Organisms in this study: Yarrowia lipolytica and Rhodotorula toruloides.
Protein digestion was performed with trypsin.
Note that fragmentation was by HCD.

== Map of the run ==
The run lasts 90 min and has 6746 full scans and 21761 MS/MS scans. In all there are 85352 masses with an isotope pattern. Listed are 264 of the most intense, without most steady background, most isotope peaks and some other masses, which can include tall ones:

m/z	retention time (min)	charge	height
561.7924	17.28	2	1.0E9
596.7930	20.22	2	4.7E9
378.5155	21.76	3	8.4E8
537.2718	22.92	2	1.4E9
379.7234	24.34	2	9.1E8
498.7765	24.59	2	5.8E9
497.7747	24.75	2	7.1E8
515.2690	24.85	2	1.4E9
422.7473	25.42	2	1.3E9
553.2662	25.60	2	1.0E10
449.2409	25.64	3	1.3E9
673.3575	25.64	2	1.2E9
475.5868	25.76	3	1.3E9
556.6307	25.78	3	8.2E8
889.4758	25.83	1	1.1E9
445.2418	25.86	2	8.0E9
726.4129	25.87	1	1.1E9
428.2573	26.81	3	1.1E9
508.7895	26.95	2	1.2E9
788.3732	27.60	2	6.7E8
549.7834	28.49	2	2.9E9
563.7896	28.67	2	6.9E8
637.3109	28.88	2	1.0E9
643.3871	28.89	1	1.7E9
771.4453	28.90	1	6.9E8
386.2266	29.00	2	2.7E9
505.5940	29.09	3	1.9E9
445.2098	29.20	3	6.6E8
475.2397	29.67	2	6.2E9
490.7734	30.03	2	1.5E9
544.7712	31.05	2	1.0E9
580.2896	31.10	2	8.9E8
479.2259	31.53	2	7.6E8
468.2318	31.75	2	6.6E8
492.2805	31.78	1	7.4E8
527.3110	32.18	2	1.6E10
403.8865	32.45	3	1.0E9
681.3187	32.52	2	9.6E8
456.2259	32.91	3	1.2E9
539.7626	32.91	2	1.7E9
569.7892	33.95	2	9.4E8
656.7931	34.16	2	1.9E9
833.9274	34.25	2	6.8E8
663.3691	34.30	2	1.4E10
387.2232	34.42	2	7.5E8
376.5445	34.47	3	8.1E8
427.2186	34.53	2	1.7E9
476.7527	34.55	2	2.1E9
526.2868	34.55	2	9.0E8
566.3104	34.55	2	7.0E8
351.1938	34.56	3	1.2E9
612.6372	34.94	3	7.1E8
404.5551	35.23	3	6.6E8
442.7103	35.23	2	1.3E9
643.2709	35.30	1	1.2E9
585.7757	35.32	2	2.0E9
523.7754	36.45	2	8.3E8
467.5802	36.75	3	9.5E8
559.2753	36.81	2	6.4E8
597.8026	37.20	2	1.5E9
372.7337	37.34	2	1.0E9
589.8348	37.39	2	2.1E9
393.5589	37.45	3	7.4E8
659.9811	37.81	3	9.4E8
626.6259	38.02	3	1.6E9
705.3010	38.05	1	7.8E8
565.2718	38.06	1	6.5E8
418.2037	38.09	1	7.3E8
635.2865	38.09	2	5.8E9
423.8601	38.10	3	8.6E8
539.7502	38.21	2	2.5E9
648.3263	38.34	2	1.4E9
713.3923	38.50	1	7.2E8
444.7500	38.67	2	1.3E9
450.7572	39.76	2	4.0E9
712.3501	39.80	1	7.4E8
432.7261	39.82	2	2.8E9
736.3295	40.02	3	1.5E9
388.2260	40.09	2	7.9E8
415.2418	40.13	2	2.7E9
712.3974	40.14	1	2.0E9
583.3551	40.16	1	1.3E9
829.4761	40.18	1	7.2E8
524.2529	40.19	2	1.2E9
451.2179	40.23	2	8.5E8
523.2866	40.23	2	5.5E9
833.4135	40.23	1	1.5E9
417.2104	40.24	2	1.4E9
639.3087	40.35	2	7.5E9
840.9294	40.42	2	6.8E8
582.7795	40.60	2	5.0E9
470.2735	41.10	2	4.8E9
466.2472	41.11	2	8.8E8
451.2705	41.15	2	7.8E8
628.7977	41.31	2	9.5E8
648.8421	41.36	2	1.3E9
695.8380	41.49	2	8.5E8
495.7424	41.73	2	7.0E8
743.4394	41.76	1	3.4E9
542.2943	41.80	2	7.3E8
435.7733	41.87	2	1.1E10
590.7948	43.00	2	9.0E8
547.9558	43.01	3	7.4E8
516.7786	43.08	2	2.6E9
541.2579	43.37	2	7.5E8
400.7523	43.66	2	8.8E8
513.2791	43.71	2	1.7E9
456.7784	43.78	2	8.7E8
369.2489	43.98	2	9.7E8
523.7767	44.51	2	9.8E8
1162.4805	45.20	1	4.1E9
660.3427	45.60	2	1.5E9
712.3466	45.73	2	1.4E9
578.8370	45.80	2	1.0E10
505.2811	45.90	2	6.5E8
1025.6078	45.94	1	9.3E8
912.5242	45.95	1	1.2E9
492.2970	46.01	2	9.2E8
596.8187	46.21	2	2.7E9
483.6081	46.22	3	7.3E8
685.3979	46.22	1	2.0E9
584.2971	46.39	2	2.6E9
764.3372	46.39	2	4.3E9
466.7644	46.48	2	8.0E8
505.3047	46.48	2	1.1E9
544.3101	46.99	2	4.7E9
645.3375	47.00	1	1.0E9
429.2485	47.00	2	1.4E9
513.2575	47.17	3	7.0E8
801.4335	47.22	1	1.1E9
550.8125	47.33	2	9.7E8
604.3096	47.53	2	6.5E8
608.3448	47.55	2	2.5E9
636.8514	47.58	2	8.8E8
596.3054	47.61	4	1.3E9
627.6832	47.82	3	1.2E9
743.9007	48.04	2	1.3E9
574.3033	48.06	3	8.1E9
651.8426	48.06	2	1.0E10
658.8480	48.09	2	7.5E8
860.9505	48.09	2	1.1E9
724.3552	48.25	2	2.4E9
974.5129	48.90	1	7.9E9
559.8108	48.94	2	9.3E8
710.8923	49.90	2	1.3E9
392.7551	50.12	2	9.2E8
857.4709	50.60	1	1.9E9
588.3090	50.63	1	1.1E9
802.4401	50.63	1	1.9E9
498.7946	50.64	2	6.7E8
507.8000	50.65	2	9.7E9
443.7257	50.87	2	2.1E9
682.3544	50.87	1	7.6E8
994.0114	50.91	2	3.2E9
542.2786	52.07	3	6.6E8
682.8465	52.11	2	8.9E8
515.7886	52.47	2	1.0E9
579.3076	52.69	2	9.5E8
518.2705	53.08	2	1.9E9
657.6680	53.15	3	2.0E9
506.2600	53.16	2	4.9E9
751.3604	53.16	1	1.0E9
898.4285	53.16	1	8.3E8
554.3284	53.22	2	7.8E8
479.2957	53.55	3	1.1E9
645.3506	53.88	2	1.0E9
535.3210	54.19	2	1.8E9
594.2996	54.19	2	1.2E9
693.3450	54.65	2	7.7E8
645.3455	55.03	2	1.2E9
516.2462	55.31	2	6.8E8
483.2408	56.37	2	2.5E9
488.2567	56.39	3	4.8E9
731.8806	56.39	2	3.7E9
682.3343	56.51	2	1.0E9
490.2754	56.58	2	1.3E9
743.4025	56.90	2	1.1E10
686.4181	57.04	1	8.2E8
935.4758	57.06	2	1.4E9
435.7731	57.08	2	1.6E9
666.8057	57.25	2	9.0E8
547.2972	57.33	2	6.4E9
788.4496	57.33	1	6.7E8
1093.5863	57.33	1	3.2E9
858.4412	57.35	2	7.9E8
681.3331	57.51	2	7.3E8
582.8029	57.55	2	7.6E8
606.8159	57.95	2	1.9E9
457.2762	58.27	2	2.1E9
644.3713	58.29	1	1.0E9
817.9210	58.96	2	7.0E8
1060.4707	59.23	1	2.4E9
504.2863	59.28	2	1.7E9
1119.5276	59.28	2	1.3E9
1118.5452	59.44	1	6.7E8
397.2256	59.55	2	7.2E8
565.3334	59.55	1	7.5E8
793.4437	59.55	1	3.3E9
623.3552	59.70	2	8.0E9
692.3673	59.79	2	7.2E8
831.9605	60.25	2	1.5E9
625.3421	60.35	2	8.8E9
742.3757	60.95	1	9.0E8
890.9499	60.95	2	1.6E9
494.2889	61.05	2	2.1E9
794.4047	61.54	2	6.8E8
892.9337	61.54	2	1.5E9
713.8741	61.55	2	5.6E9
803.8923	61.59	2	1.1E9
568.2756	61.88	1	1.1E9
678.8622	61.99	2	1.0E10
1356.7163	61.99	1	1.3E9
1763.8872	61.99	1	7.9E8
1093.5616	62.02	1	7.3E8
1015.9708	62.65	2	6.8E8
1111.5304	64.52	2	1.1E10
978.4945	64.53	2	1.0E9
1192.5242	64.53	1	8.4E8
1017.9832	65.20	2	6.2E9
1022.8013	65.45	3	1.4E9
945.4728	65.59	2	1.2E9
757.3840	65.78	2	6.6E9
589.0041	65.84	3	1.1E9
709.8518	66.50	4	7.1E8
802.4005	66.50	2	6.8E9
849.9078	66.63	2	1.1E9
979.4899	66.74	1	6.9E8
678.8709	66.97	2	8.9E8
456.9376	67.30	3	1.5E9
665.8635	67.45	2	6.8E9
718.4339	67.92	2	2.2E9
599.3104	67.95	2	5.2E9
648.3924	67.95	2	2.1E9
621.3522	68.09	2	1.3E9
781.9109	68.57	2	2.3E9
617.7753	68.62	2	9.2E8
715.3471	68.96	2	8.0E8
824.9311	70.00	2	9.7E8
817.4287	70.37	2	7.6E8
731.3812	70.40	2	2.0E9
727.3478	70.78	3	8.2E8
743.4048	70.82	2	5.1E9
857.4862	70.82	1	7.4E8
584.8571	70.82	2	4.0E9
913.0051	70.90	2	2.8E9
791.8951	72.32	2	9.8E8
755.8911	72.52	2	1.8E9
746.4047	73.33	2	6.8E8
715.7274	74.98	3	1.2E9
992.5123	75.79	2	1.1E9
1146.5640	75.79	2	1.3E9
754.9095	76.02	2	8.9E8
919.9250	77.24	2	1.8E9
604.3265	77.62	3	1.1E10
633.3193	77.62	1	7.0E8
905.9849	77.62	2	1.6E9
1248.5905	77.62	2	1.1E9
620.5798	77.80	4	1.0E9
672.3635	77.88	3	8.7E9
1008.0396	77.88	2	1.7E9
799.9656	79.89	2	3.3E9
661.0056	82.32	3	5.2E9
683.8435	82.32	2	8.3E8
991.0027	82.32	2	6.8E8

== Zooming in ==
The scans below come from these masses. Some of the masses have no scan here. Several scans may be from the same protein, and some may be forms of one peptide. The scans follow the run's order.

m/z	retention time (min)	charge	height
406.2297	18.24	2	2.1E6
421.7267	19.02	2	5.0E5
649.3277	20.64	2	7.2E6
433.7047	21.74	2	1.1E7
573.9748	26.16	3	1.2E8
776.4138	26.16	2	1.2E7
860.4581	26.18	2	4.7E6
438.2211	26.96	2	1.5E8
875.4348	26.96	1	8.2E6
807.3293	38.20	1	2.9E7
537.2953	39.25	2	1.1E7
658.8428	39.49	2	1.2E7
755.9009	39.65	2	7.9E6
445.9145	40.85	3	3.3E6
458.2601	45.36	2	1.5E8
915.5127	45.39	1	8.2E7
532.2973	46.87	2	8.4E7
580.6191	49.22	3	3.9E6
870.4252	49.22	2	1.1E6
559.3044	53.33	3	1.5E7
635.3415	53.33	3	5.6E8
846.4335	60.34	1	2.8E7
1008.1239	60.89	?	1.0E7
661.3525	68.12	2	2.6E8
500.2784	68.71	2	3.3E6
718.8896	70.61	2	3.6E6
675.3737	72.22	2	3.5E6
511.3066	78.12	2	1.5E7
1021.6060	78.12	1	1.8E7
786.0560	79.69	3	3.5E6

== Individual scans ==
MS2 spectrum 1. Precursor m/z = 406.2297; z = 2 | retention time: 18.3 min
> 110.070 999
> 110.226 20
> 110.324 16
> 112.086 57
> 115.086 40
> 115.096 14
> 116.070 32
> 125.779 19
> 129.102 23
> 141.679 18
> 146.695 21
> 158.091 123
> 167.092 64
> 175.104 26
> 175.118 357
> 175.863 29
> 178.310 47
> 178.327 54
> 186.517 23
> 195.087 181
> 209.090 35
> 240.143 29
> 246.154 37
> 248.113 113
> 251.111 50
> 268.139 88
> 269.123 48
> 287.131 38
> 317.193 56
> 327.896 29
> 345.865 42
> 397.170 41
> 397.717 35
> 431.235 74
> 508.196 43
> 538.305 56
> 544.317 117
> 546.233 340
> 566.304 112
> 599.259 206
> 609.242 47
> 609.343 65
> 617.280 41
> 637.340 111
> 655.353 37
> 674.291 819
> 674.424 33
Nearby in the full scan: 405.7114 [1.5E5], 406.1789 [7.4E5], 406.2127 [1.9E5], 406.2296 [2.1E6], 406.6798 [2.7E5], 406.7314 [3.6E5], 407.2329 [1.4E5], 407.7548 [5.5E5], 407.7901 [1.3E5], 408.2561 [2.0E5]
Top candidate: [Gln->pyro-Glu]-QRLNAAR
Confidence: highly likely, 85%
Other contenders: anything else [less likely, 15%]
Source protein: Translation initiation factor RLI1 (RHTO0S_06e00584g, A0A061AVU3)
Peak annotations:
y1 175.118
y1-NH3 158.091
y5 544.317
b5 566.304
b6 637.340
b2 268.139
y4 431.235
a6 609.343
imm. R-NH3 112.086
a5 538.305
y3 317.193
b2-NH3 251.111
y2 246.154
parent-NH3++ 397.717
a2 240.143

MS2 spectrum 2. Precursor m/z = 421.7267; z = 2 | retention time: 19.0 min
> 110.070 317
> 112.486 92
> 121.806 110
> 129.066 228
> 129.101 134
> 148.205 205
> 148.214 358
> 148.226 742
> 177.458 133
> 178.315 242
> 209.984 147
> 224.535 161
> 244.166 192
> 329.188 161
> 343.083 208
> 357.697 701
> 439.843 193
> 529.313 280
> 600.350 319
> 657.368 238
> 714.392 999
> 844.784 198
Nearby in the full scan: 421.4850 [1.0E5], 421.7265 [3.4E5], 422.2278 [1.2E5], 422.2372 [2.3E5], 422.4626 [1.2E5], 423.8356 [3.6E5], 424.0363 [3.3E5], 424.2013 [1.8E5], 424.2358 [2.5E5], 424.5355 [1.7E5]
Top candidate: unassigned

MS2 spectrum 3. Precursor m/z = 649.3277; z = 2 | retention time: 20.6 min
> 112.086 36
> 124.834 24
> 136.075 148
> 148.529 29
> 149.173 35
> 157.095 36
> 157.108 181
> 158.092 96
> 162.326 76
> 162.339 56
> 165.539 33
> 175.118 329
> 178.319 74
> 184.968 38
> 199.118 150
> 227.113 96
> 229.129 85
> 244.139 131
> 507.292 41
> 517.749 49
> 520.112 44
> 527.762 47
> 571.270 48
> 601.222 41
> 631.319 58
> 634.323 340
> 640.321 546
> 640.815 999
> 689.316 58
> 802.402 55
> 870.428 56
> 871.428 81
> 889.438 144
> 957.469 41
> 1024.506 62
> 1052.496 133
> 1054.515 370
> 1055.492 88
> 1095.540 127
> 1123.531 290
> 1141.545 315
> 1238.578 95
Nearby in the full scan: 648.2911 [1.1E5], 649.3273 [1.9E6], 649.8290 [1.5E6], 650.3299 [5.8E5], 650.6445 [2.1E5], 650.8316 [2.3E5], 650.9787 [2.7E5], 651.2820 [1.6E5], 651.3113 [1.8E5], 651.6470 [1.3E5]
Top candidate: RSPSSSSLSYAR
Confidence: almost certain, 99%
Other contenders: none close
Source protein: BY PROTMAP: gi|342320325|gb|EGU12266.1| Proteophosphoglycan ppg4 [Rhodotorula glutinis ATCC 204091] (FGENESH: predicted gene_16.158, A0A0K3CVF2)
Peak annotations:
parent-NH3++ 640.815
parent-H2O++ 640.321
y10 1054.515
y1 175.118
y11 1141.545
b11 1123.531
y1-H2O 157.108
imm. Y 136.075
b9 889.438
b10 1052.496
b2 244.139
a11 1095.540
y1-NH3 158.092
b2-NH3 227.113
y2-NH3 229.129
b9-H2O 871.428
a10 1024.506
b7 689.316
y8 870.428
b8 802.402
b10-H2O++ 517.749
y11++ 571.270
y10++ 527.762
y9 957.469
imm. R-NH3 112.086

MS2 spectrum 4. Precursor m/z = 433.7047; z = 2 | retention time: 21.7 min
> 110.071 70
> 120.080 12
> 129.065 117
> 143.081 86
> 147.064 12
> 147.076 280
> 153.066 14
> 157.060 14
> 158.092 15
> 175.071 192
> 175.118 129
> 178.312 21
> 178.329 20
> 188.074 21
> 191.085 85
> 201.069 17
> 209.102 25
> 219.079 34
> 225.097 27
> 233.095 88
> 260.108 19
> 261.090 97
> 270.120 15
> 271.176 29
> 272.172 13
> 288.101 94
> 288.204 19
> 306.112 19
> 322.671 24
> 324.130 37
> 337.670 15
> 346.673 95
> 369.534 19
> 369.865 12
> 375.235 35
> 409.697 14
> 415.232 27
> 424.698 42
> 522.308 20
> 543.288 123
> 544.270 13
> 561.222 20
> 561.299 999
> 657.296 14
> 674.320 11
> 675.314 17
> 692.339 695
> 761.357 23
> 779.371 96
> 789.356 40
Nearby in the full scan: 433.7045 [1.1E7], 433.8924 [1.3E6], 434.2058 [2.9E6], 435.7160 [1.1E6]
Top candidate: SSMEGSLR
Confidence: almost certain, 99%
Other contenders: none close
Source protein: BY PROTMAP: gi|342320325|gb|EGU12266.1| Proteophosphoglycan ppg4 [Rhodotorula glutinis ATCC 204091] (FGENESH: predicted gene_16.158, A0A0K3CVF2)
Peak annotations:
y5 561.299
y6 692.339
a2 147.076
b2 175.071
y1 175.118
y5-H2O 543.288
ME internal 261.090
y7 779.371
y6++ 346.673
b3-H2O 288.101
ME-CO internal 233.095
SM-CO internal 191.085
parent-H2O++ 424.698
y3 375.235
SM internal 219.079
y2-NH3 271.176
y4-NH3 415.232
y7-H2O 761.357
y2 288.204
b3 306.112
SM-H2O internal 201.069
y6-NH3 675.314
y1-NH3 158.092
y6-H2O++ 337.670
b2-H2O 157.060
y5-NH3 544.270

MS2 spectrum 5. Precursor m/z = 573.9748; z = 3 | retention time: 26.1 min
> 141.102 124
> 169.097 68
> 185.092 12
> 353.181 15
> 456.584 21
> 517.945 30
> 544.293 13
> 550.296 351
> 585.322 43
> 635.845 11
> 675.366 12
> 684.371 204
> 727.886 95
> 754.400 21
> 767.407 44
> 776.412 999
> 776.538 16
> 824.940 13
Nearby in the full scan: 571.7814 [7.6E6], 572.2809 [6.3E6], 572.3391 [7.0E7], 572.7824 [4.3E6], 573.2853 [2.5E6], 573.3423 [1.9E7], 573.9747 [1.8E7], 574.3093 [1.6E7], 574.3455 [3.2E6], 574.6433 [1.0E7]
Top candidate: APPSPTPTRAPTAATGAR
Confidence: highly likely, 90%
Other contenders: none close
Source protein: BY PROTMAP: gi|342320325|gb|EGU12266.1| Proteophosphoglycan ppg4 [Rhodotorula glutinis ATCC 204091] (FGENESH: predicted gene_16.158, A0A0K3CVF2)
Peak annotations:
y16++ 776.412
y17+++ 550.296
y14++ 684.371
a2 141.102
y15++ 727.886
b2 169.097
y16-H2O++ 767.407
y12++ 585.322
y16+++ 517.945
b4 353.181
y17++ 824.940
PS internal 185.092
y14-H2O++ 675.366
y13++ 635.845

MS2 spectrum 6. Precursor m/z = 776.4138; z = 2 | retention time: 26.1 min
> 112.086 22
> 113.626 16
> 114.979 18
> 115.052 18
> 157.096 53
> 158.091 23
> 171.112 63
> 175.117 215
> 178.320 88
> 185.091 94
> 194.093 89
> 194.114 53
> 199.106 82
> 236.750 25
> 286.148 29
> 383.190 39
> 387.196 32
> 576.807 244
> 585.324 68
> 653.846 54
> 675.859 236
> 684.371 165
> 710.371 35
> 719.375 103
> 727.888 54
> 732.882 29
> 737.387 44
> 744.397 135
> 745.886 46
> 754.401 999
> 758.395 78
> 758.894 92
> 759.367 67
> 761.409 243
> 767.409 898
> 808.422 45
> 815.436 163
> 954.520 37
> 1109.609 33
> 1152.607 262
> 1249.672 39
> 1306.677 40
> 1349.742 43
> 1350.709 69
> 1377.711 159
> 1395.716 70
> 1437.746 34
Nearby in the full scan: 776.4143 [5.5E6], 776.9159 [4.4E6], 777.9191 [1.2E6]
Compared with scan 5, this peptide measures about 168.09 Da lighter. The two peak together, so the shorter may have broken off the longer in the ion source. Shared peaks include scan 5's y12++, y14++ and y15++. Shifted by that mass: scan 5's b4 to 185.091 (b2 here).
Top candidate: PSPTPTRAPTAATGAR
Confidence: almost certain, 99%
Other contenders: none close
Source protein: BY PROTMAP: gi|342320325|gb|EGU12266.1| Proteophosphoglycan ppg4 [Rhodotorula glutinis ATCC 204091] (FGENESH: predicted gene_16.158, A0A0K3CVF2)
Peak annotations:
parent-H2O++ 767.409
y12-NH3 1152.607
y12-NH3++ 576.807
y14-NH3++ 675.859
y1 175.117
y14++ 684.371
y9 815.436
b15 1377.711
y8 744.397
b7-H2O 719.375
b2 185.091
PT internal 199.106
y14-NH3 1350.709
y12++ 585.324
PT-CO internal 171.112
b14++ 653.846
y15++ 727.888
a2 157.096
b8 808.422
b7 737.387
y14-H2O 1349.742
b14 1306.677
b4 383.190
b13 1249.672
y10-NH3 954.520
y15-NH3 1437.746
y4-NH3 387.196
y3-NH3 286.148
y1-NH3 158.091
imm. R-NH3 112.086

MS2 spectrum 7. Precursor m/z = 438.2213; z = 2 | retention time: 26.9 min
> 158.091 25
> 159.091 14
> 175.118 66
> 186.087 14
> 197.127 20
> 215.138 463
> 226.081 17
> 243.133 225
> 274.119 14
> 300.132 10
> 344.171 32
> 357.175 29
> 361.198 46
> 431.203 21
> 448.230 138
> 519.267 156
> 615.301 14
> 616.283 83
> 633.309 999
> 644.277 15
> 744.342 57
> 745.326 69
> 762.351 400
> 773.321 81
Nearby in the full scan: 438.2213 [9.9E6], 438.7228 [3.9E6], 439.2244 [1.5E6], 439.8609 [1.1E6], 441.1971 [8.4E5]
Top candidate: LENASWR
Confidence: almost certain, 99%
Other contenders: none close
Source protein: BY PROTMAP: gi|342320325|gb|EGU12266.1| Proteophosphoglycan ppg4 [Rhodotorula glutinis ATCC 204091] (FGENESH: predicted gene_16.158, A0A0K3CVF2)
Peak annotations:
y5 633.309
a2 215.138
y6 762.351
b2 243.133
y4 519.267
y3 448.230
y5-NH3 616.283
y6-NH3 745.326
y1 175.118
y6-H2O 744.342
y2 361.198
y2-NH3 344.171
b3 357.175
y1-NH3 158.091
y3-NH3 431.203
imm. W 159.091
y5-H2O 615.301
NA internal 186.087
SW internal 274.119

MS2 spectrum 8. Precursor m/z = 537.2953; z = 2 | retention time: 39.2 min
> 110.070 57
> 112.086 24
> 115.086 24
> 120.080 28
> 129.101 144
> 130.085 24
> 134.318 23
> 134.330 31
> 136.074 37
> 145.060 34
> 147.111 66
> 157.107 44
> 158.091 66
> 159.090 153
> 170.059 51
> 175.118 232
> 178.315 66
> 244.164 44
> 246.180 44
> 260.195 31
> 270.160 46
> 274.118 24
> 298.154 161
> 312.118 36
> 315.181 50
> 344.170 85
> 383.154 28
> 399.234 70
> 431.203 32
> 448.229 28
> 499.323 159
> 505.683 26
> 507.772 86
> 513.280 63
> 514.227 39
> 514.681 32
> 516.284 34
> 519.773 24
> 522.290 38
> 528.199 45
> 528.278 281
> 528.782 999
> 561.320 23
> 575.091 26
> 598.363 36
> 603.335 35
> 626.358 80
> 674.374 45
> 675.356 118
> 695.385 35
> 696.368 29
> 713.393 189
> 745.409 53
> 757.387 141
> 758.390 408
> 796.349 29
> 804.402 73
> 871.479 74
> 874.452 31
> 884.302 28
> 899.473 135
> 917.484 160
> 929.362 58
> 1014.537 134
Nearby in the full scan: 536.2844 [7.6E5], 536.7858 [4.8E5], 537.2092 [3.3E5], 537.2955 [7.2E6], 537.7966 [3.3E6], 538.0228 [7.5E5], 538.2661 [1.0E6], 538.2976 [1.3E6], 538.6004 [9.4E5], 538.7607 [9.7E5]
Top candidate: RLENLSWR
Confidence: almost certain, 99%
Other contenders: none close
Source protein: BY PROTMAP: gi|472588648|gb|EMS26120.1| DUF1752 family protein [Rhodosporidium toruloides NP11] gi|647396437|emb|CDR38637.1| RHTO0S03e11628g1_1 [Rhodosporidium toruloides] (FGENESH: predicted gene_17.64, A0A0K3CS61)
Peak annotations:
parent-NH3++ 528.782
y1 175.118
b6 713.393
y7 917.484
imm. W 159.090
b7 899.473
y5 675.356
y2-NH3 344.170
b5 626.358
a7 871.479
y6 804.402
b3 399.234
y1-NH3 158.091
b4 513.280
y1-H2O 157.107
a5 598.363
b6-H2O 695.385
y3-NH3 431.203
b6-NH3 696.368
y3 448.229
SW internal 274.118
imm. R-NH3 112.086
y4 561.320

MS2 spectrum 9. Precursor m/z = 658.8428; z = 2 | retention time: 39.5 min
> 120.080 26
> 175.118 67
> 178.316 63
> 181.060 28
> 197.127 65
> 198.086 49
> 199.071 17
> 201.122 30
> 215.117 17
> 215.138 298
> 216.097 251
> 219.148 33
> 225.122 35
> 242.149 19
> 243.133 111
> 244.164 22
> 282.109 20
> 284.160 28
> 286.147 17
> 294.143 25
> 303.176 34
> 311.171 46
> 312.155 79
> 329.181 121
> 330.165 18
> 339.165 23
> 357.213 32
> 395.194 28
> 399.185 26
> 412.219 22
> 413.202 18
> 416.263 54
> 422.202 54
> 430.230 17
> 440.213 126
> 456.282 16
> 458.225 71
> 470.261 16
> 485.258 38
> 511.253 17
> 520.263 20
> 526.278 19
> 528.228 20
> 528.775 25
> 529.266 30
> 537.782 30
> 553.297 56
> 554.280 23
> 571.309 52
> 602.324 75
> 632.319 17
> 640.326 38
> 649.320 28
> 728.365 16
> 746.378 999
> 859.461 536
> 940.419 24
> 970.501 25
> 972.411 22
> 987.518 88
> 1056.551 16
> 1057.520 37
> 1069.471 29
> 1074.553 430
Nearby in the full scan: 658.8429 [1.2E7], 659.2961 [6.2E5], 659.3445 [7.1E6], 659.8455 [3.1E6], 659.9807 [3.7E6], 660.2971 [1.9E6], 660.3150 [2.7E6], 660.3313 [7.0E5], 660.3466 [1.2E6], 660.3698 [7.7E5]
Top candidate: EISQLSGGELQR
Confidence: almost certain, 99%
Other contenders: none close
Source protein: Translation initiation factor RLI1 (RHTO0S_06e00584g, A0A061AVU3)
Peak annotations:
y7 746.378
y8 859.461
y10 1074.553
a2 215.138
SQ internal 216.097
b4-H2O 440.213
ISQ internal 329.181
b2 243.133
y9 987.518
b3-H2O 312.155
y5 602.324
b4 458.225
y1 175.118
b5-H2O 553.297
y3 416.263
b5 571.309
SQ-H2O internal 198.086
ISQ-H2O internal 311.171
y9-H2O++ 485.258
b6-H2O 640.326
y10-NH3 1057.520
b2-H2O 225.122
y2 303.176
y10-NH3++ 529.266
IS internal 201.122
y10++ 537.782
y10-H2O++ 528.775
y9-NH3 970.501
b5-NH3 554.280
QL internal 242.149
b3 330.165
y2-NH3 286.147
y8++ 430.230
y7-H2O 728.365
y10-H2O 1056.551

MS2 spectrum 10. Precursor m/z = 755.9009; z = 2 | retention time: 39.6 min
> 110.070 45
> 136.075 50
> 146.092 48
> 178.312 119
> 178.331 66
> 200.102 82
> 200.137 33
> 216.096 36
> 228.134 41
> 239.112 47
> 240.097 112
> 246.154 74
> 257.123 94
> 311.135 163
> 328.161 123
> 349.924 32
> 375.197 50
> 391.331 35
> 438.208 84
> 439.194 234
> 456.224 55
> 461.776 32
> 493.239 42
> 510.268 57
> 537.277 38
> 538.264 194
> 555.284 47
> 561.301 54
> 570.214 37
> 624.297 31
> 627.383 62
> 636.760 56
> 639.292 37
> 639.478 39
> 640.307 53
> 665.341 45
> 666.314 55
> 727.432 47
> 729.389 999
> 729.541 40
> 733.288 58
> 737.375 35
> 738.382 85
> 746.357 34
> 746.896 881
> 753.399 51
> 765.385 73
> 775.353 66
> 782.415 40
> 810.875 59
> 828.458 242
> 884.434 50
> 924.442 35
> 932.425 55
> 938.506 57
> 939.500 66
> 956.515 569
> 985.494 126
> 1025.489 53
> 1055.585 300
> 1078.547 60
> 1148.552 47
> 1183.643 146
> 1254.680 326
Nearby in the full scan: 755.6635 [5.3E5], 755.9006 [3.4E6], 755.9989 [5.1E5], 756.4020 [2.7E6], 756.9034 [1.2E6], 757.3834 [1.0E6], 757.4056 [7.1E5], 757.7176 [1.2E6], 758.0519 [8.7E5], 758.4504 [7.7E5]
Top candidate: QQAQVQVPASVEAR
Confidence: almost certain, 99%
Other contenders: none close
Source protein: BY PROTMAP: gi|472588648|gb|EMS26120.1| DUF1752 family protein [Rhodosporidium toruloides NP11] gi|647396437|emb|CDR38637.1| RHTO0S03e11628g1_1 [Rhodosporidium toruloides] (FGENESH: predicted gene_17.64, A0A0K3CS61)
Peak annotations:
y7 729.389
parent-H2O++ 746.896
y9 956.515
y12 1254.680
y10 1055.585
y8 828.458
b4-NH3 439.194
b5-NH3 538.264
b3-NH3 311.135
y11 1183.643
b3 328.161
b2-NH3 240.097
b2 257.123
b4-H2O 438.208
QA internal 200.102
y2 246.154
b7-NH3 765.385
y9-NH3 939.500
y9-H2O 938.506
b4 456.224
b6-NH3 666.314
y5 561.301
y3 375.197
b2-H2O 239.112
b5 555.284
b6-H2O 665.341
QV internal 228.134
b7 782.415
b5-H2O 537.277
QV-CO internal 200.137

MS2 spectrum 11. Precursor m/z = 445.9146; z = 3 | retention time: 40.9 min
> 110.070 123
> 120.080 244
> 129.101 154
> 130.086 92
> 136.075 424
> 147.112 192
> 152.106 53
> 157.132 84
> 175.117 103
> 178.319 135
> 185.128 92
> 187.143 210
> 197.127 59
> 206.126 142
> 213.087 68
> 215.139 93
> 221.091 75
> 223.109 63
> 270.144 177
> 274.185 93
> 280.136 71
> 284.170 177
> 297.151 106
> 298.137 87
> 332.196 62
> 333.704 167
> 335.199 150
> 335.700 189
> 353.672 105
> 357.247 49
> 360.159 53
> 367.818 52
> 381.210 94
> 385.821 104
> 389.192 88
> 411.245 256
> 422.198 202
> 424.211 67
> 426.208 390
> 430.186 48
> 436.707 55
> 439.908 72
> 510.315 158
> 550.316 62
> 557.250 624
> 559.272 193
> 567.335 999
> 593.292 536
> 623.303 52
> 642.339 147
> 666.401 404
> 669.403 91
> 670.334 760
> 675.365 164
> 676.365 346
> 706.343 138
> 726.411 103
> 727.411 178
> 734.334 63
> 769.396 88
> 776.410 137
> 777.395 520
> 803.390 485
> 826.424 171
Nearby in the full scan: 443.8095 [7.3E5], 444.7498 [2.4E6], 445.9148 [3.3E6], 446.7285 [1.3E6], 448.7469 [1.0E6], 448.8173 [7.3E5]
Top candidate: RPGDMLVGVHVR
Confidence: almost certain, 99%
Other contenders: none close
Source protein: Proteophosphoglycan 5 (AAT19DRAFT_14333, A0A2T0ABD3)
Peak annotations:
y5 567.335
b6 670.334
b5 557.250
y6 666.401
b4 426.208
y3 411.245
y5++ 284.170
b8 826.424
y6++ 333.704
y4 510.315
a6 642.339
y3++ 206.126
imm. H 110.070
y1 175.117
y2 274.185
b7 769.396
parent-H2O+++ 439.908
y5-NH3 550.316
DML internal 360.159

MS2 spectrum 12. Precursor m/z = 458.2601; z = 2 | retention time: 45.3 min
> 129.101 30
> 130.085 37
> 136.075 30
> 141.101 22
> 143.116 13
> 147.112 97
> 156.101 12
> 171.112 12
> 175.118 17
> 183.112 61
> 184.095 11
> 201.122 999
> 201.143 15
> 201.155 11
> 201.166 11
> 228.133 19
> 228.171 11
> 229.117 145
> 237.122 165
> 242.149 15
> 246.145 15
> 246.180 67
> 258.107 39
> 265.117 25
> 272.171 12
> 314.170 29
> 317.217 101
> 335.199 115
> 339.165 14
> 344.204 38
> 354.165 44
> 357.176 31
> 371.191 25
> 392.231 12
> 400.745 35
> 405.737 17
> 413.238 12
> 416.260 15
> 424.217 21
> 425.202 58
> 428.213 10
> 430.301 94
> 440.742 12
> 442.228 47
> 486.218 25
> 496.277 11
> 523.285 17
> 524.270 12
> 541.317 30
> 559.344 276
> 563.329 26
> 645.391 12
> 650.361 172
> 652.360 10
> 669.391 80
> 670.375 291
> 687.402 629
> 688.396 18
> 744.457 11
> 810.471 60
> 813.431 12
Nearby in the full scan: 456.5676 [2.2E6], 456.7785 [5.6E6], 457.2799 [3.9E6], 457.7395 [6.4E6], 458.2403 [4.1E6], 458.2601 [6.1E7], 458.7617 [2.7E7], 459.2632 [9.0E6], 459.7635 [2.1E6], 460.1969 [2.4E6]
Top candidate: DLQELAVK
Confidence: almost certain, 99%
Other contenders: none close
Source protein: Aflatoxin biosynthesis ketoreductase nor-1 (FGENESH: predicted gene_1.47, A0A0K3CAK8)
Peak annotations:
a2 201.122
y6 687.402
y6-NH3 670.375
y5 559.344
b2 229.117
y6-H2O++ 335.199
y3 317.217
y1 147.112
y4 430.301
y6-H2O 669.391
y2 246.180
QELA internal 442.228
QE internal 258.107
y6++ 344.204
y1-NH3 130.085
y7++ 400.745
b3 357.176
y1-H2O 129.101
ELA internal 314.170
LQE internal 371.191
b4 486.218
LQ internal 242.149
b3-H2O 339.165
AV-CO internal 143.116
AV internal 171.112
ELAV internal 413.238
y7-NH3++ 392.231
y2-H2O 228.171

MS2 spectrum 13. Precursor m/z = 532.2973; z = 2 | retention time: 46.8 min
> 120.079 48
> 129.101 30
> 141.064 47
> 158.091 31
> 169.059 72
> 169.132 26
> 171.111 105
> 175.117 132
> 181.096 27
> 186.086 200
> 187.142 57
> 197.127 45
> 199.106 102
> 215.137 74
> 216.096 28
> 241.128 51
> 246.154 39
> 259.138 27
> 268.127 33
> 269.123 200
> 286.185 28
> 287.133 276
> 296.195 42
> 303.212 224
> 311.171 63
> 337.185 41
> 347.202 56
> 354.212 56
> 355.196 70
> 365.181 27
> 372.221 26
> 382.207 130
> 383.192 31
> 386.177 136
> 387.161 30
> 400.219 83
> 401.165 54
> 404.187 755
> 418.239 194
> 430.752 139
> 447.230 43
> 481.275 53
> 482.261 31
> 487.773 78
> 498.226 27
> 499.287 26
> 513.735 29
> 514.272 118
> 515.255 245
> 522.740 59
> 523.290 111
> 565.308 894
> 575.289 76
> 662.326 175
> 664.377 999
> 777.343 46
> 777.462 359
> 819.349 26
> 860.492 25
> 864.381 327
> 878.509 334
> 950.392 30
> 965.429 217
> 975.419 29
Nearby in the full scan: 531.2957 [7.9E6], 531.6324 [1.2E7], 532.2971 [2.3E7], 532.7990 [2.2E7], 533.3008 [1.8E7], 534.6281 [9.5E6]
Top candidate: ANTLVFATAR
Confidence: almost certain, 99%
Other contenders: none close
Source protein: Aflatoxin biosynthesis ketoreductase nor-1 (FGENESH: predicted gene_1.47, A0A0K3CAK8)
Peak annotations:
y6 664.377
y5 565.308
y7 777.462
y8 878.509
b3 287.133
b2 186.086
b3-H2O 269.123
y4 418.239
y8-H2O++ 430.752
y1 175.117
b4-H2O 382.207
parent-H2O++ 523.290
b4 400.219
y9-H2O++ 487.773
TL internal 215.137
b2-NH3 169.059
TL-CO internal 187.142
y3 347.202
b5-H2O 481.275
imm. F 120.079
TL-H2O internal 197.127
y2 246.154
b4-NH3 383.192
b5-NH3 482.261
a2 158.091
NT internal 216.096
a3 259.138
b5 499.287
a4 372.221
y8-H2O 860.492

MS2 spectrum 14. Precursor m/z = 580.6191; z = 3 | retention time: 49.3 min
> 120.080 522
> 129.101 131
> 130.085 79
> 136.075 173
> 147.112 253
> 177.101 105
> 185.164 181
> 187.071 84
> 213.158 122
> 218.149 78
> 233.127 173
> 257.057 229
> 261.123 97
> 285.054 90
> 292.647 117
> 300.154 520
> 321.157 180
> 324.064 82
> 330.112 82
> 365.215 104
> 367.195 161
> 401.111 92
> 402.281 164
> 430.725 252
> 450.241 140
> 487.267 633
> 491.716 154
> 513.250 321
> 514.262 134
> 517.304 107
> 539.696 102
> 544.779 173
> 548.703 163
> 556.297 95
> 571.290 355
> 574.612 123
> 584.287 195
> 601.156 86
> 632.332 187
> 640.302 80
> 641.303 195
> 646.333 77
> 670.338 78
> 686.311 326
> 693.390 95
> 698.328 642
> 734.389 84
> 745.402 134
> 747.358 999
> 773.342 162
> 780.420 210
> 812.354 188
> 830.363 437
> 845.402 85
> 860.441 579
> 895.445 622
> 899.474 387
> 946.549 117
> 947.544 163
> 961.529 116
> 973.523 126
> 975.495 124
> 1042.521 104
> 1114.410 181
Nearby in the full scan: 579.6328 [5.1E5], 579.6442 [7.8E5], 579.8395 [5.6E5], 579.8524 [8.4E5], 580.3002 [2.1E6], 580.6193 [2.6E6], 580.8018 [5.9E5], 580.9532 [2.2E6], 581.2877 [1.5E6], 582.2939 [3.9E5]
Top candidate: RGGAGGGAGGFDSTNLFAK
Confidence: almost certain, 99%
Other contenders: none close
Source protein: BY PROTMAP: gi|472588648|gb|EMS26120.1| DUF1752 family protein [Rhodosporidium toruloides NP11] gi|647396437|emb|CDR38637.1| RHTO0S03e11628g1_1 [Rhodosporidium toruloides] (FGENESH: predicted gene_17.64, A0A0K3CS61)
Peak annotations:
b10 698.328
y8 895.445
imm. F 120.080
b7 513.250
y1 147.112
y7 780.420
b9 641.303
b8 584.287
b9++ 321.157
y1-H2O 129.101
parent-H2O+++ 574.612
b8++ 292.647
y9 1042.521
y3 365.215
y6 693.390
b11 845.402
y1-NH3 130.085
y2 218.149
a10 670.338

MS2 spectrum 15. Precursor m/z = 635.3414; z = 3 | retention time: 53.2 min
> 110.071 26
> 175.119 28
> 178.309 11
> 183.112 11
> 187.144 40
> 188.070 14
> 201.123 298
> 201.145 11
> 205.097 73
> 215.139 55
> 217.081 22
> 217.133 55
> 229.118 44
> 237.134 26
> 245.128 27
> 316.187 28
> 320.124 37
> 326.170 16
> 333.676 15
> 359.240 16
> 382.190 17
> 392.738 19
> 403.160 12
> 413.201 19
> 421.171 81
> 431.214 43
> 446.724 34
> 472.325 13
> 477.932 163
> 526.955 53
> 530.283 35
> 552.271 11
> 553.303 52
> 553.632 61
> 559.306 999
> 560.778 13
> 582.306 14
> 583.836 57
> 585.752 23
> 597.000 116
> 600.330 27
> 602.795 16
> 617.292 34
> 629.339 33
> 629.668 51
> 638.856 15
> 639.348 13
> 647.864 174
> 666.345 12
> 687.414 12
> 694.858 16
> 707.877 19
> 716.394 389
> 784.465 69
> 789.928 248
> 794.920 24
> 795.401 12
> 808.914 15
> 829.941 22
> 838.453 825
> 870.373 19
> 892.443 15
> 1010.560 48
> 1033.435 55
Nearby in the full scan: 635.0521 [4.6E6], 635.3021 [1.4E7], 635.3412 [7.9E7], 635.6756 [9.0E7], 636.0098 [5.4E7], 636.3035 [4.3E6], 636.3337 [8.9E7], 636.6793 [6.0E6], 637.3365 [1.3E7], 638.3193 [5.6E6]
Top candidate: DLPFHQRPEPNTIALR
Confidence: almost certain, 99%
Other contenders: none close
Source protein: BY PROTMAP: gi|472586158|gb|EMS23686.1| DUF250 domain membrane protein [Rhodosporidium toruloides NP11] gi|647397756|emb|CDR40992.1| RHTO0S05e10528g1_1 [Rhodosporidium toruloides] (FGENESH: predicted gene_12.298, A0A0K3CNN0)
Peak annotations:
y14+++ 559.306
y14++ 838.453
y12++ 716.394
a2 201.123
y13++ 789.928
y11++ 647.864
y15+++ 597.000
y7 784.465
y10++ 583.836
TI internal 215.139
PF-CO internal 217.133
y13+++ 526.955
parent-NH3+++ 629.668
y9 1010.560
b2 229.118
TI-CO internal 187.144
parent-H2O+++ 629.339
y1 175.119
PF internal 245.128
imm. H 110.071
y14-NH3++ 829.941
y12-NH3++ 707.877
y7++ 392.738
PFH internal 382.190
b3 326.170
y3 359.240
y11-H2O++ 638.856
b14++ 808.914
y11-NH3++ 639.348
b9++ 560.778
y4 472.325
PFHQR internal 666.345
y6 687.414
b9-NH3++ 552.271

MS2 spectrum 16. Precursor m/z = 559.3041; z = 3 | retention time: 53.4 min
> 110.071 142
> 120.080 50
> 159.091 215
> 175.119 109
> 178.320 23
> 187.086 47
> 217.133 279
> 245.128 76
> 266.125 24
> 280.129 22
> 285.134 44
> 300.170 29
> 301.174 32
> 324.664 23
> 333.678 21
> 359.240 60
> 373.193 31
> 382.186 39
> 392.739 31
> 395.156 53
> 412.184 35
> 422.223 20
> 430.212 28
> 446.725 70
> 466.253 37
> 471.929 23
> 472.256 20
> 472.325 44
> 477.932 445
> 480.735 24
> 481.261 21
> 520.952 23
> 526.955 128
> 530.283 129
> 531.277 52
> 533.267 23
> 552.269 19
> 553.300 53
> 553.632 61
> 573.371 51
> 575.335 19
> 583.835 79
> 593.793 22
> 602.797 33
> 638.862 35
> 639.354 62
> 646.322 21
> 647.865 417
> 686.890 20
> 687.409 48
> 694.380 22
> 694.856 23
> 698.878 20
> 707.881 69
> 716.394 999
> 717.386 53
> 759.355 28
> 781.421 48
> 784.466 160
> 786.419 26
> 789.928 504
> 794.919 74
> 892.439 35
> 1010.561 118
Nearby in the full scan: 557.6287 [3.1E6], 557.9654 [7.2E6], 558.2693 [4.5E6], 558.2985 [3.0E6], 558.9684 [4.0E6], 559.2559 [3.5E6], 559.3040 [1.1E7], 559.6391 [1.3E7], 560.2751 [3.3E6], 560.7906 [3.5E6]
Relative to scan 15, this peptide measures about 228.11 Da lighter. The two peak together, so the shorter may have broken off the longer in the ion source. The peaks in common include scan 15's y7, y7++, y9, y10++, y11++, y12++, y13++ and y13+++. Moved by the same mass, divided by the ion's charge: scan 15's b9++ to 446.725 (b7++ here), b14++ to 694.856 (b12++ here).
Top candidate: PFHQRPEPNTIALR
Confidence: almost certain, 99%
Other contenders: none close
Source protein: BY PROTMAP: gi|472586158|gb|EMS23686.1| DUF250 domain membrane protein [Rhodosporidium toruloides NP11] gi|647397756|emb|CDR40992.1| RHTO0S05e10528g1_1 [Rhodosporidium toruloides] (FGENESH: predicted gene_12.298, A0A0K3CNN0)
Peak annotations:
y12++ 716.394
y13++ 789.928
y12+++ 477.932
y11++ 647.865
a2 217.133
y7 784.466
imm. H 110.071
y13+++ 526.955
y9 1010.561
y1 175.119
y10++ 583.835
b2 245.128
b7++ 446.725
y12-NH3++ 707.881
y11-NH3++ 639.354
parent-NH3+++ 553.632
y3 359.240
parent-H2O+++ 553.300
y5 573.371
imm. F 120.080
y6 687.409
y13-NH3++ 781.421
FH internal 285.134
y4 472.325
b3 382.186
b7 892.439
y11-H2O++ 638.862
b10++ 602.797
b6-H2O++ 373.193
y7++ 392.739
HQ internal 266.125
b12++ 694.856
b10-H2O++ 593.793
b5++ 333.678
HQR internal 422.223
b9++ 552.269

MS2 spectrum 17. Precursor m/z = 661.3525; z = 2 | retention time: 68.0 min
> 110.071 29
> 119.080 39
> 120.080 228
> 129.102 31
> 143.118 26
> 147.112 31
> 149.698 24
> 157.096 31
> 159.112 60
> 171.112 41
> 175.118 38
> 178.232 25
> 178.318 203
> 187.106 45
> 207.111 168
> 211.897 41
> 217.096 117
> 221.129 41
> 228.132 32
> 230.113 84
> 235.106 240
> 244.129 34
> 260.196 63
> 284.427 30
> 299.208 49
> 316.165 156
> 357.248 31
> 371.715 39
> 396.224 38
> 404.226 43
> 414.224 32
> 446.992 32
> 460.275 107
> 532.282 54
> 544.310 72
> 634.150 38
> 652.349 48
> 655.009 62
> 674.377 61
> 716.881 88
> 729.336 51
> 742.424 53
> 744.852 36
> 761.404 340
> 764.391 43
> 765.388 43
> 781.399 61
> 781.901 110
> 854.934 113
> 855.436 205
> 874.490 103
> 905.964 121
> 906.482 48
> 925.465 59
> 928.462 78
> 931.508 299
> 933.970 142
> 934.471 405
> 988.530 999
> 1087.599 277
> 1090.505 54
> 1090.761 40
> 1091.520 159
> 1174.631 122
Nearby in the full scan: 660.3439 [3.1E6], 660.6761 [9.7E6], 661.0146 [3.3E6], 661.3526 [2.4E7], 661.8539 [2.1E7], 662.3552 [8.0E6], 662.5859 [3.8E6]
Top candidate: FSVGGLSDVAEIK
Confidence: almost certain, 99%
Other contenders: none close
Source protein: Lon protease homolog, mitochondrial (FGENESH: predicted gene_1.188, A0A0K3C6Q9)
Peak annotations:
y10 988.530
y7 761.404
y9 931.508
y11 1087.599
b2 235.106
imm. F 120.080
a2 207.111
b3-H2O 316.165
y12 1174.631
b2-H2O 217.096
y4 460.275
y8 874.490
y11++ 544.310
y2 260.196
y6 674.377
SV-CO internal 159.112
parent-H2O++ 652.349
SV internal 187.106
GL internal 171.112
SVG internal 244.129
GGL internal 228.132
y1-H2O 129.102
y1 147.112
VG internal 157.096
GL-CO internal 143.118

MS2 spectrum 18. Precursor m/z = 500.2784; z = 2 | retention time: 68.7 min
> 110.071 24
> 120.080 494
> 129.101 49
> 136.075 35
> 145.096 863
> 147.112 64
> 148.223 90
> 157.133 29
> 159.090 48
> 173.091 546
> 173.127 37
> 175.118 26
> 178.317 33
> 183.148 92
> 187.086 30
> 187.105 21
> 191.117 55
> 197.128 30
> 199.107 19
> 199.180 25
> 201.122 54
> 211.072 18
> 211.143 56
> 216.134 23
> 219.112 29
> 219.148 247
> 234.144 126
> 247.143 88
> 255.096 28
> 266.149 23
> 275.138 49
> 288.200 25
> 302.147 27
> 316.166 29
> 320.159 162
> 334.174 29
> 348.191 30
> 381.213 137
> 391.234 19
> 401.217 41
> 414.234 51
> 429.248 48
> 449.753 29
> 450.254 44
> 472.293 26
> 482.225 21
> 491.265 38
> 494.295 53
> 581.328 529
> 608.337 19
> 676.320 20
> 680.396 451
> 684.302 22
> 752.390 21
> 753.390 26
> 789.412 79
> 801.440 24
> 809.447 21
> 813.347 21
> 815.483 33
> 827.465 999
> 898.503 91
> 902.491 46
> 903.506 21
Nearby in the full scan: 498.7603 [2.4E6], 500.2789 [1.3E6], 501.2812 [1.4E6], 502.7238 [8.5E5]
Top candidate: TAFVSLFSK
Confidence: almost certain, 99%
Other contenders: none close
Source protein: Lon protease homolog, mitochondrial (FGENESH: predicted gene_1.188, A0A0K3C6Q9)
Peak annotations:
y7 827.465
a2 145.096
b2 173.091
y5 581.328
imm. F 120.080
y6 680.396
FV-CO internal 219.148
b3 320.159
y3 381.213
y2 234.144
y8 898.503
FV internal 247.143
y1 147.112
AF-CO internal 191.117
SL internal 201.122
y4 494.295
y7++ 414.234
y1-H2O 129.101
b4-H2O 401.217
SL-CO internal 173.127
SLF internal 348.191
FVS-H2O internal 316.166
y8++ 449.753
AF internal 219.112
FVS internal 334.174
b3-H2O 302.147
y2-H2O 216.134
y7-H2O 809.447
VS internal 187.105

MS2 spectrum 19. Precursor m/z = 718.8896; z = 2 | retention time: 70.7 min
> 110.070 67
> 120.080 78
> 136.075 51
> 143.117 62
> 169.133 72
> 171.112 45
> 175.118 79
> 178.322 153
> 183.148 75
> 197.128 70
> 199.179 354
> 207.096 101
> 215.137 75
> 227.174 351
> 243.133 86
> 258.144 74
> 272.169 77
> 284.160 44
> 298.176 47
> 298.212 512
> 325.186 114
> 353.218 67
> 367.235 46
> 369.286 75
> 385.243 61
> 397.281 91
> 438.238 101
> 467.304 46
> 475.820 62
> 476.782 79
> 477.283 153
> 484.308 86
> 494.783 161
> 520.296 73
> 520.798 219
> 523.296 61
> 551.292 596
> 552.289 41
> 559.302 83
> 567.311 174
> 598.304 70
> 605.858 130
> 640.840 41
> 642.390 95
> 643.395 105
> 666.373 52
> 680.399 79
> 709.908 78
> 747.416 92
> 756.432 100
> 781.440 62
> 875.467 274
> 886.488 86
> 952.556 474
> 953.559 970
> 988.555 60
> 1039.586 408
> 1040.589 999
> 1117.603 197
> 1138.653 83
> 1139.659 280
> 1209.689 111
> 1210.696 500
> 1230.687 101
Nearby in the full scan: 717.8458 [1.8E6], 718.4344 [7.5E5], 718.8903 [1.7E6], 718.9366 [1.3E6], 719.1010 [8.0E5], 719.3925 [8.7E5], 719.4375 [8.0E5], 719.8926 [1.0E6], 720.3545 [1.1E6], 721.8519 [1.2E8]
Top candidate: HSNVIPVQLELTS
Confidence: almost certain, 99%
Other contenders: none close
Source protein: Aflatoxin biosynthesis ketoreductase nor-1 (FGENESH: predicted gene_1.47, A0A0K3CAK8)
Peak annotations:
b5 551.292
b8 875.467
b10 1117.603
b9++ 494.783
b11 1230.687
y2 207.096
b8++ 438.238
b7 747.416
y8 886.488
b10++ 559.302
imm. H 110.070
a5 523.296
b9 988.555
b12++ 666.373

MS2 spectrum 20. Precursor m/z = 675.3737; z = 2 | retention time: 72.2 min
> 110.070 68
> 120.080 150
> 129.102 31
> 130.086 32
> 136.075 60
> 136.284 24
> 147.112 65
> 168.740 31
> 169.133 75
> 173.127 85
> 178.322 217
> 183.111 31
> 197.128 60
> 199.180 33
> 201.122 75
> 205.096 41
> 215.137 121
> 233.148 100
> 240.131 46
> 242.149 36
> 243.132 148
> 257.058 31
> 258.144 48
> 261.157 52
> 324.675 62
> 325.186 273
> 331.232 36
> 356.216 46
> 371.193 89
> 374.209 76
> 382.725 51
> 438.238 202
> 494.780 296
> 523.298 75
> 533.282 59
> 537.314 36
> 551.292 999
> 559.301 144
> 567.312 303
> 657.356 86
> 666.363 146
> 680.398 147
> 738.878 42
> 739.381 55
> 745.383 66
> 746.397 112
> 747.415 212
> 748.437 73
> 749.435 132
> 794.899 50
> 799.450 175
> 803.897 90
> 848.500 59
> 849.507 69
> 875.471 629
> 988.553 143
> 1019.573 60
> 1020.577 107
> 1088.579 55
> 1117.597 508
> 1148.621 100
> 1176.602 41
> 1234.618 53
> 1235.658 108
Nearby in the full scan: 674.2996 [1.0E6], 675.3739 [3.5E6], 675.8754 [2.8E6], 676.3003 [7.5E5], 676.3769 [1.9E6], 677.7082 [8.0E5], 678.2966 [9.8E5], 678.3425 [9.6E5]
Compared with scan 19, the neutral mass is about 87.03 Da lighter. The peaks in common include that scan's b5, b7, b8, b8++, b9, b9++, b10 and b10++. Shifted by that mass: that scan's y8 to 799.450 (y7 here).
Top candidate: HSNVIPVQLELT
Confidence: almost certain, 99%
Other contenders: none close
Source protein: Aflatoxin biosynthesis ketoreductase nor-1 (FGENESH: predicted gene_1.47, A0A0K3CAK8)
Peak annotations:
b5 551.292
b8 875.471
b10 1117.597
PVQLE internal 567.312
b9++ 494.780
PVQ internal 325.186
b7 747.415
b8++ 438.238
y7 799.450
LE internal 243.132
PVQLEL internal 680.398
parent-H2O++ 666.363
b10++ 559.301
b9 988.553
y2-H2O 215.137
y2 233.148
QLE internal 371.193
b7++ 374.209
a5 523.298
PV-CO internal 169.133
imm. H 110.070
b6++ 324.675
PV internal 197.128
b5-H2O 533.282
LEL internal 356.216
QL internal 242.149

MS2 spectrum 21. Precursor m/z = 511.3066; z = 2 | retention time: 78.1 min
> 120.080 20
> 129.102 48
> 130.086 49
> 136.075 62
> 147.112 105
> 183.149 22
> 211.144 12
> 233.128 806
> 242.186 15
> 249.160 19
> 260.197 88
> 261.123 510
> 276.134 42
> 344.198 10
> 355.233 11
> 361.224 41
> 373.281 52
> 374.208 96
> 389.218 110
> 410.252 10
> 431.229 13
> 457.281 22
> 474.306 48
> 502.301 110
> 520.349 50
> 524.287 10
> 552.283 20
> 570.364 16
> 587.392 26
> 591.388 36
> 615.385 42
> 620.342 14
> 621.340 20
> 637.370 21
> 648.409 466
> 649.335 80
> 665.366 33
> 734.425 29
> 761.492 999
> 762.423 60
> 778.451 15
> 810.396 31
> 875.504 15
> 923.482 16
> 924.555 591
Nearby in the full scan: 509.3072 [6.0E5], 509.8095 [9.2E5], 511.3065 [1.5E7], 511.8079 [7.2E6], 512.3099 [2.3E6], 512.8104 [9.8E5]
Top candidate: PYLGAFLLK
Confidence: almost certain, 99%
Other contenders: none close
Source protein: Lon protease homolog, mitochondrial (FGENESH: predicted gene_1.188, A0A0K3C6Q9)
Peak annotations:
y7 761.492
a2 233.128
y8 924.555
b2 261.123
y6 648.409
LGAF internal 389.218
parent-H2O++ 502.301
y1 147.112
b3 374.208
y2 260.197
b6 649.335
imm. Y 136.075
b7 762.423
y3 373.281
y4 520.349
y1-NH3 130.086
y1-H2O 129.102
GAF internal 276.134
y5 591.388
a7 734.425
a6 621.340
imm. F 120.080
b8 875.504
y2-H2O 242.186
b4 431.229

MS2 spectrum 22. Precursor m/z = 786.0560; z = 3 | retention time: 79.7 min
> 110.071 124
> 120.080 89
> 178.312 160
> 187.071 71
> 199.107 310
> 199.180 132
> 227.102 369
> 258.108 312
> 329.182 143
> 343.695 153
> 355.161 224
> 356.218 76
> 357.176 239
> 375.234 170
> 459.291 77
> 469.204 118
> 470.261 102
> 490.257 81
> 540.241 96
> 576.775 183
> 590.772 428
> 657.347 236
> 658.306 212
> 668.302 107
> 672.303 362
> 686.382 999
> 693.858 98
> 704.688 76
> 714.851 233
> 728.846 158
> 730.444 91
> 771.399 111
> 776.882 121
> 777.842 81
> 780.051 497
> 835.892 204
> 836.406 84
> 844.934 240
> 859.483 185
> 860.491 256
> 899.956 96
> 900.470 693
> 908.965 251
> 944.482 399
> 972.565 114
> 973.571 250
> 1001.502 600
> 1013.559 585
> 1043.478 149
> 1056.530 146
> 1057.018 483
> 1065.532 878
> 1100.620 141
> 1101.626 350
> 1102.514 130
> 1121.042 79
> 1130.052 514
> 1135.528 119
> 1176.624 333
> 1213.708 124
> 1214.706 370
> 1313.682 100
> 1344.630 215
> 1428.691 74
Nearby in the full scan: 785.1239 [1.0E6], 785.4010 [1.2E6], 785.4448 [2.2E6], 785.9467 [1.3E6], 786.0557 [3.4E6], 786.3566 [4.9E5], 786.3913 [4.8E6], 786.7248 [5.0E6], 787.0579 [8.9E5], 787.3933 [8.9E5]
Top candidate: PEQNAQFLDHYLDVPVDLSR
Confidence: almost certain, 99%
Other contenders: none close
Source protein: Lon protease homolog, mitochondrial (FGENESH: predicted gene_1.188, A0A0K3C6Q9)
Peak annotations:
y6 686.382
y18++ 1065.532
y8 900.470
y17++ 1001.502
y9 1013.559
y19++ 1130.052
parent-H2O+++ 780.051
y18-NH3++ 1057.018
b10++ 590.772
y16++ 944.482
b2 227.102
b11++ 672.303
y10 1176.624
EQ internal 258.108
a2 199.107
y15++ 908.965
y14++ 844.934
y11++ 657.347
y12++ 714.851
b3 355.161
b14++ 835.892
y3 375.234
b12++ 728.846
y6++ 343.695
b9 1043.478
y18-H2O++ 1056.530
imm. H 110.071
b4 469.204
y13++ 771.399
b6 668.302
y11 1313.682
y15-H2O++ 899.956
b5 540.241
imm. F 120.080
b13-NH3++ 777.842
y4 490.257
y19-H2O++ 1121.042

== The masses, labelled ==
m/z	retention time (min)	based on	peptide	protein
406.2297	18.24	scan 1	[Gln->pyro-Glu]-QRLNAAR	Translation initiation factor RLI1 (A0A061AVU3)
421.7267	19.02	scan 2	unlabelled	-
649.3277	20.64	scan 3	RSPSSSSLSYAR	BY PROTMAP: gi|342320325|gb|EGU12266.1| Proteophosphoglycan ppg4 [Rhodotorula glutinis ATCC 204091] (A0A0K3CVF2)
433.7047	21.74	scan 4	SSMEGSLR	BY PROTMAP: gi|342320325|gb|EGU12266.1| Proteophosphoglycan ppg4 [Rhodotorula glutinis ATCC 204091] (A0A0K3CVF2)
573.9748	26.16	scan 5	APPSPTPTRAPTAATGAR	BY PROTMAP: gi|342320325|gb|EGU12266.1| Proteophosphoglycan ppg4 [Rhodotorula glutinis ATCC 204091] (A0A0K3CVF2)
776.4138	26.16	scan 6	PSPTPTRAPTAATGAR	BY PROTMAP: gi|342320325|gb|EGU12266.1| Proteophosphoglycan ppg4 [Rhodotorula glutinis ATCC 204091] (A0A0K3CVF2)
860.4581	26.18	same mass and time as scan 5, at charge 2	APPSPTPTRAPTAATGAR	BY PROTMAP: gi|342320325|gb|EGU12266.1| Proteophosphoglycan ppg4 [Rhodotorula glutinis ATCC 204091] (A0A0K3CVF2)
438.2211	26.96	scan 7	LENASWR	BY PROTMAP: gi|342320325|gb|EGU12266.1| Proteophosphoglycan ppg4 [Rhodotorula glutinis ATCC 204091] (A0A0K3CVF2)
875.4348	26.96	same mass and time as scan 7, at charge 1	LENASWR	BY PROTMAP: gi|342320325|gb|EGU12266.1| Proteophosphoglycan ppg4 [Rhodotorula glutinis ATCC 204091] (A0A0K3CVF2)
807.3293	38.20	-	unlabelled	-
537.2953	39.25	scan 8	RLENLSWR	BY PROTMAP: gi|472588648|gb|EMS26120.1| DUF1752 family protein [Rhodosporidium toruloides NP11] gi|647396437|emb|CDR38637.1| RHTO0S03e11628g1_1 [Rhodosporidium toruloides] (A0A0K3CS61)
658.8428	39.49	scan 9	EISQLSGGELQR	Translation initiation factor RLI1 (A0A061AVU3)
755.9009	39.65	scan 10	QQAQVQVPASVEAR	BY PROTMAP: gi|472588648|gb|EMS26120.1| DUF1752 family protein [Rhodosporidium toruloides NP11] gi|647396437|emb|CDR38637.1| RHTO0S03e11628g1_1 [Rhodosporidium toruloides] (A0A0K3CS61)
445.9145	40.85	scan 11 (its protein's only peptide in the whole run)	RPGDMLVGVHVR	Proteophosphoglycan 5 (A0A2T0ABD3) (rests on one peptide)
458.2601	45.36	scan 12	DLQELAVK	Aflatoxin biosynthesis ketoreductase nor-1 (A0A0K3CAK8)
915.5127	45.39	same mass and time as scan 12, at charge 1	DLQELAVK	Aflatoxin biosynthesis ketoreductase nor-1 (A0A0K3CAK8)
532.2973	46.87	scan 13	ANTLVFATAR	Aflatoxin biosynthesis ketoreductase nor-1 (A0A0K3CAK8)
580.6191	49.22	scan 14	RGGAGGGAGGFDSTNLFAK	BY PROTMAP: gi|472588648|gb|EMS26120.1| DUF1752 family protein [Rhodosporidium toruloides NP11] gi|647396437|emb|CDR38637.1| RHTO0S03e11628g1_1 [Rhodosporidium toruloides] (A0A0K3CS61)
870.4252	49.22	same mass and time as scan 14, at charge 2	RGGAGGGAGGFDSTNLFAK	BY PROTMAP: gi|472588648|gb|EMS26120.1| DUF1752 family protein [Rhodosporidium toruloides NP11] gi|647396437|emb|CDR38637.1| RHTO0S03e11628g1_1 [Rhodosporidium toruloides] (A0A0K3CS61)
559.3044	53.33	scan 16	PFHQRPEPNTIALR	BY PROTMAP: gi|472586158|gb|EMS23686.1| DUF250 domain membrane protein [Rhodosporidium toruloides NP11] gi|647397756|emb|CDR40992.1| RHTO0S05e10528g1_1 [Rhodosporidium toruloides] (A0A0K3CNN0)
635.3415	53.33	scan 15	DLPFHQRPEPNTIALR	BY PROTMAP: gi|472586158|gb|EMS23686.1| DUF250 domain membrane protein [Rhodosporidium toruloides NP11] gi|647397756|emb|CDR40992.1| RHTO0S05e10528g1_1 [Rhodosporidium toruloides] (A0A0K3CNN0)
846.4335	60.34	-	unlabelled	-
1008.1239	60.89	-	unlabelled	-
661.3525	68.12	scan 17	FSVGGLSDVAEIK	Lon protease homolog, mitochondrial (A0A0K3C6Q9)
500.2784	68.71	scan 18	TAFVSLFSK	Lon protease homolog, mitochondrial (A0A0K3C6Q9)
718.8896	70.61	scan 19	HSNVIPVQLELTS	Aflatoxin biosynthesis ketoreductase nor-1 (A0A0K3CAK8)
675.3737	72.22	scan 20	HSNVIPVQLELT	Aflatoxin biosynthesis ketoreductase nor-1 (A0A0K3CAK8)
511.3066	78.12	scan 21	PYLGAFLLK	Lon protease homolog, mitochondrial (A0A0K3C6Q9)
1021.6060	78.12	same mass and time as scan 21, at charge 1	PYLGAFLLK	Lon protease homolog, mitochondrial (A0A0K3C6Q9)
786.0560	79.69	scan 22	PEQNAQFLDHYLDVPVDLSR	Lon protease homolog, mitochondrial (A0A0K3C6Q9)

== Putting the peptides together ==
- Scans 1 and 9: 2 peptides of Translation initiation factor RLI1 (RHTO0S_06e00584g, A0A061AVU3). These scans cover residues 215-226 and 253-259 of its 603 residues.
- Scans 3, 4, 5, 6 and 7: 5 peptides of BY PROTMAP: gi|342320325|gb|EGU12266.1| Proteophosphoglycan ppg4 [Rhodotorula glutinis ATCC 204091] (FGENESH: predicted gene_16.158, A0A0K3CVF2). These scans cover residues 169-175, 266-283, 1097-1108 and 1128-1135 of its 1212 residues.
- Scans 8, 10 and 14: 3 peptides of BY PROTMAP: gi|472588648|gb|EMS26120.1| DUF1752 family protein [Rhodosporidium toruloides NP11] gi|647396437|emb|CDR38637.1| RHTO0S03e11628g1_1 [Rhodosporidium toruloides] (FGENESH: predicted gene_17.64, A0A0K3CS61). These scans cover residues 47-54, 393-406 and 589-607 of its 968 residues.
- Scans 12, 13, 19 and 20: 4 peptides of Aflatoxin biosynthesis ketoreductase nor-1 (FGENESH: predicted gene_1.47, A0A0K3CAK8). These scans cover residues 29-38 and 45-65 of its 248 residues.
- Scans 15 and 16: 2 peptides of BY PROTMAP: gi|472586158|gb|EMS23686.1| DUF250 domain membrane protein [Rhodosporidium toruloides NP11] gi|647397756|emb|CDR40992.1| RHTO0S05e10528g1_1 [Rhodosporidium toruloides] (FGENESH: predicted gene_12.298, A0A0K3CNN0). These scans cover residues 25-40 of its 363 residues.
- Scans 17, 18, 21 and 22: 4 peptides of Lon protease homolog, mitochondrial (FGENESH: predicted gene_1.188, A0A0K3C6Q9). These scans cover residues 222-230, 714-726, 780-799 and 1114-1122 of its 1226 residues.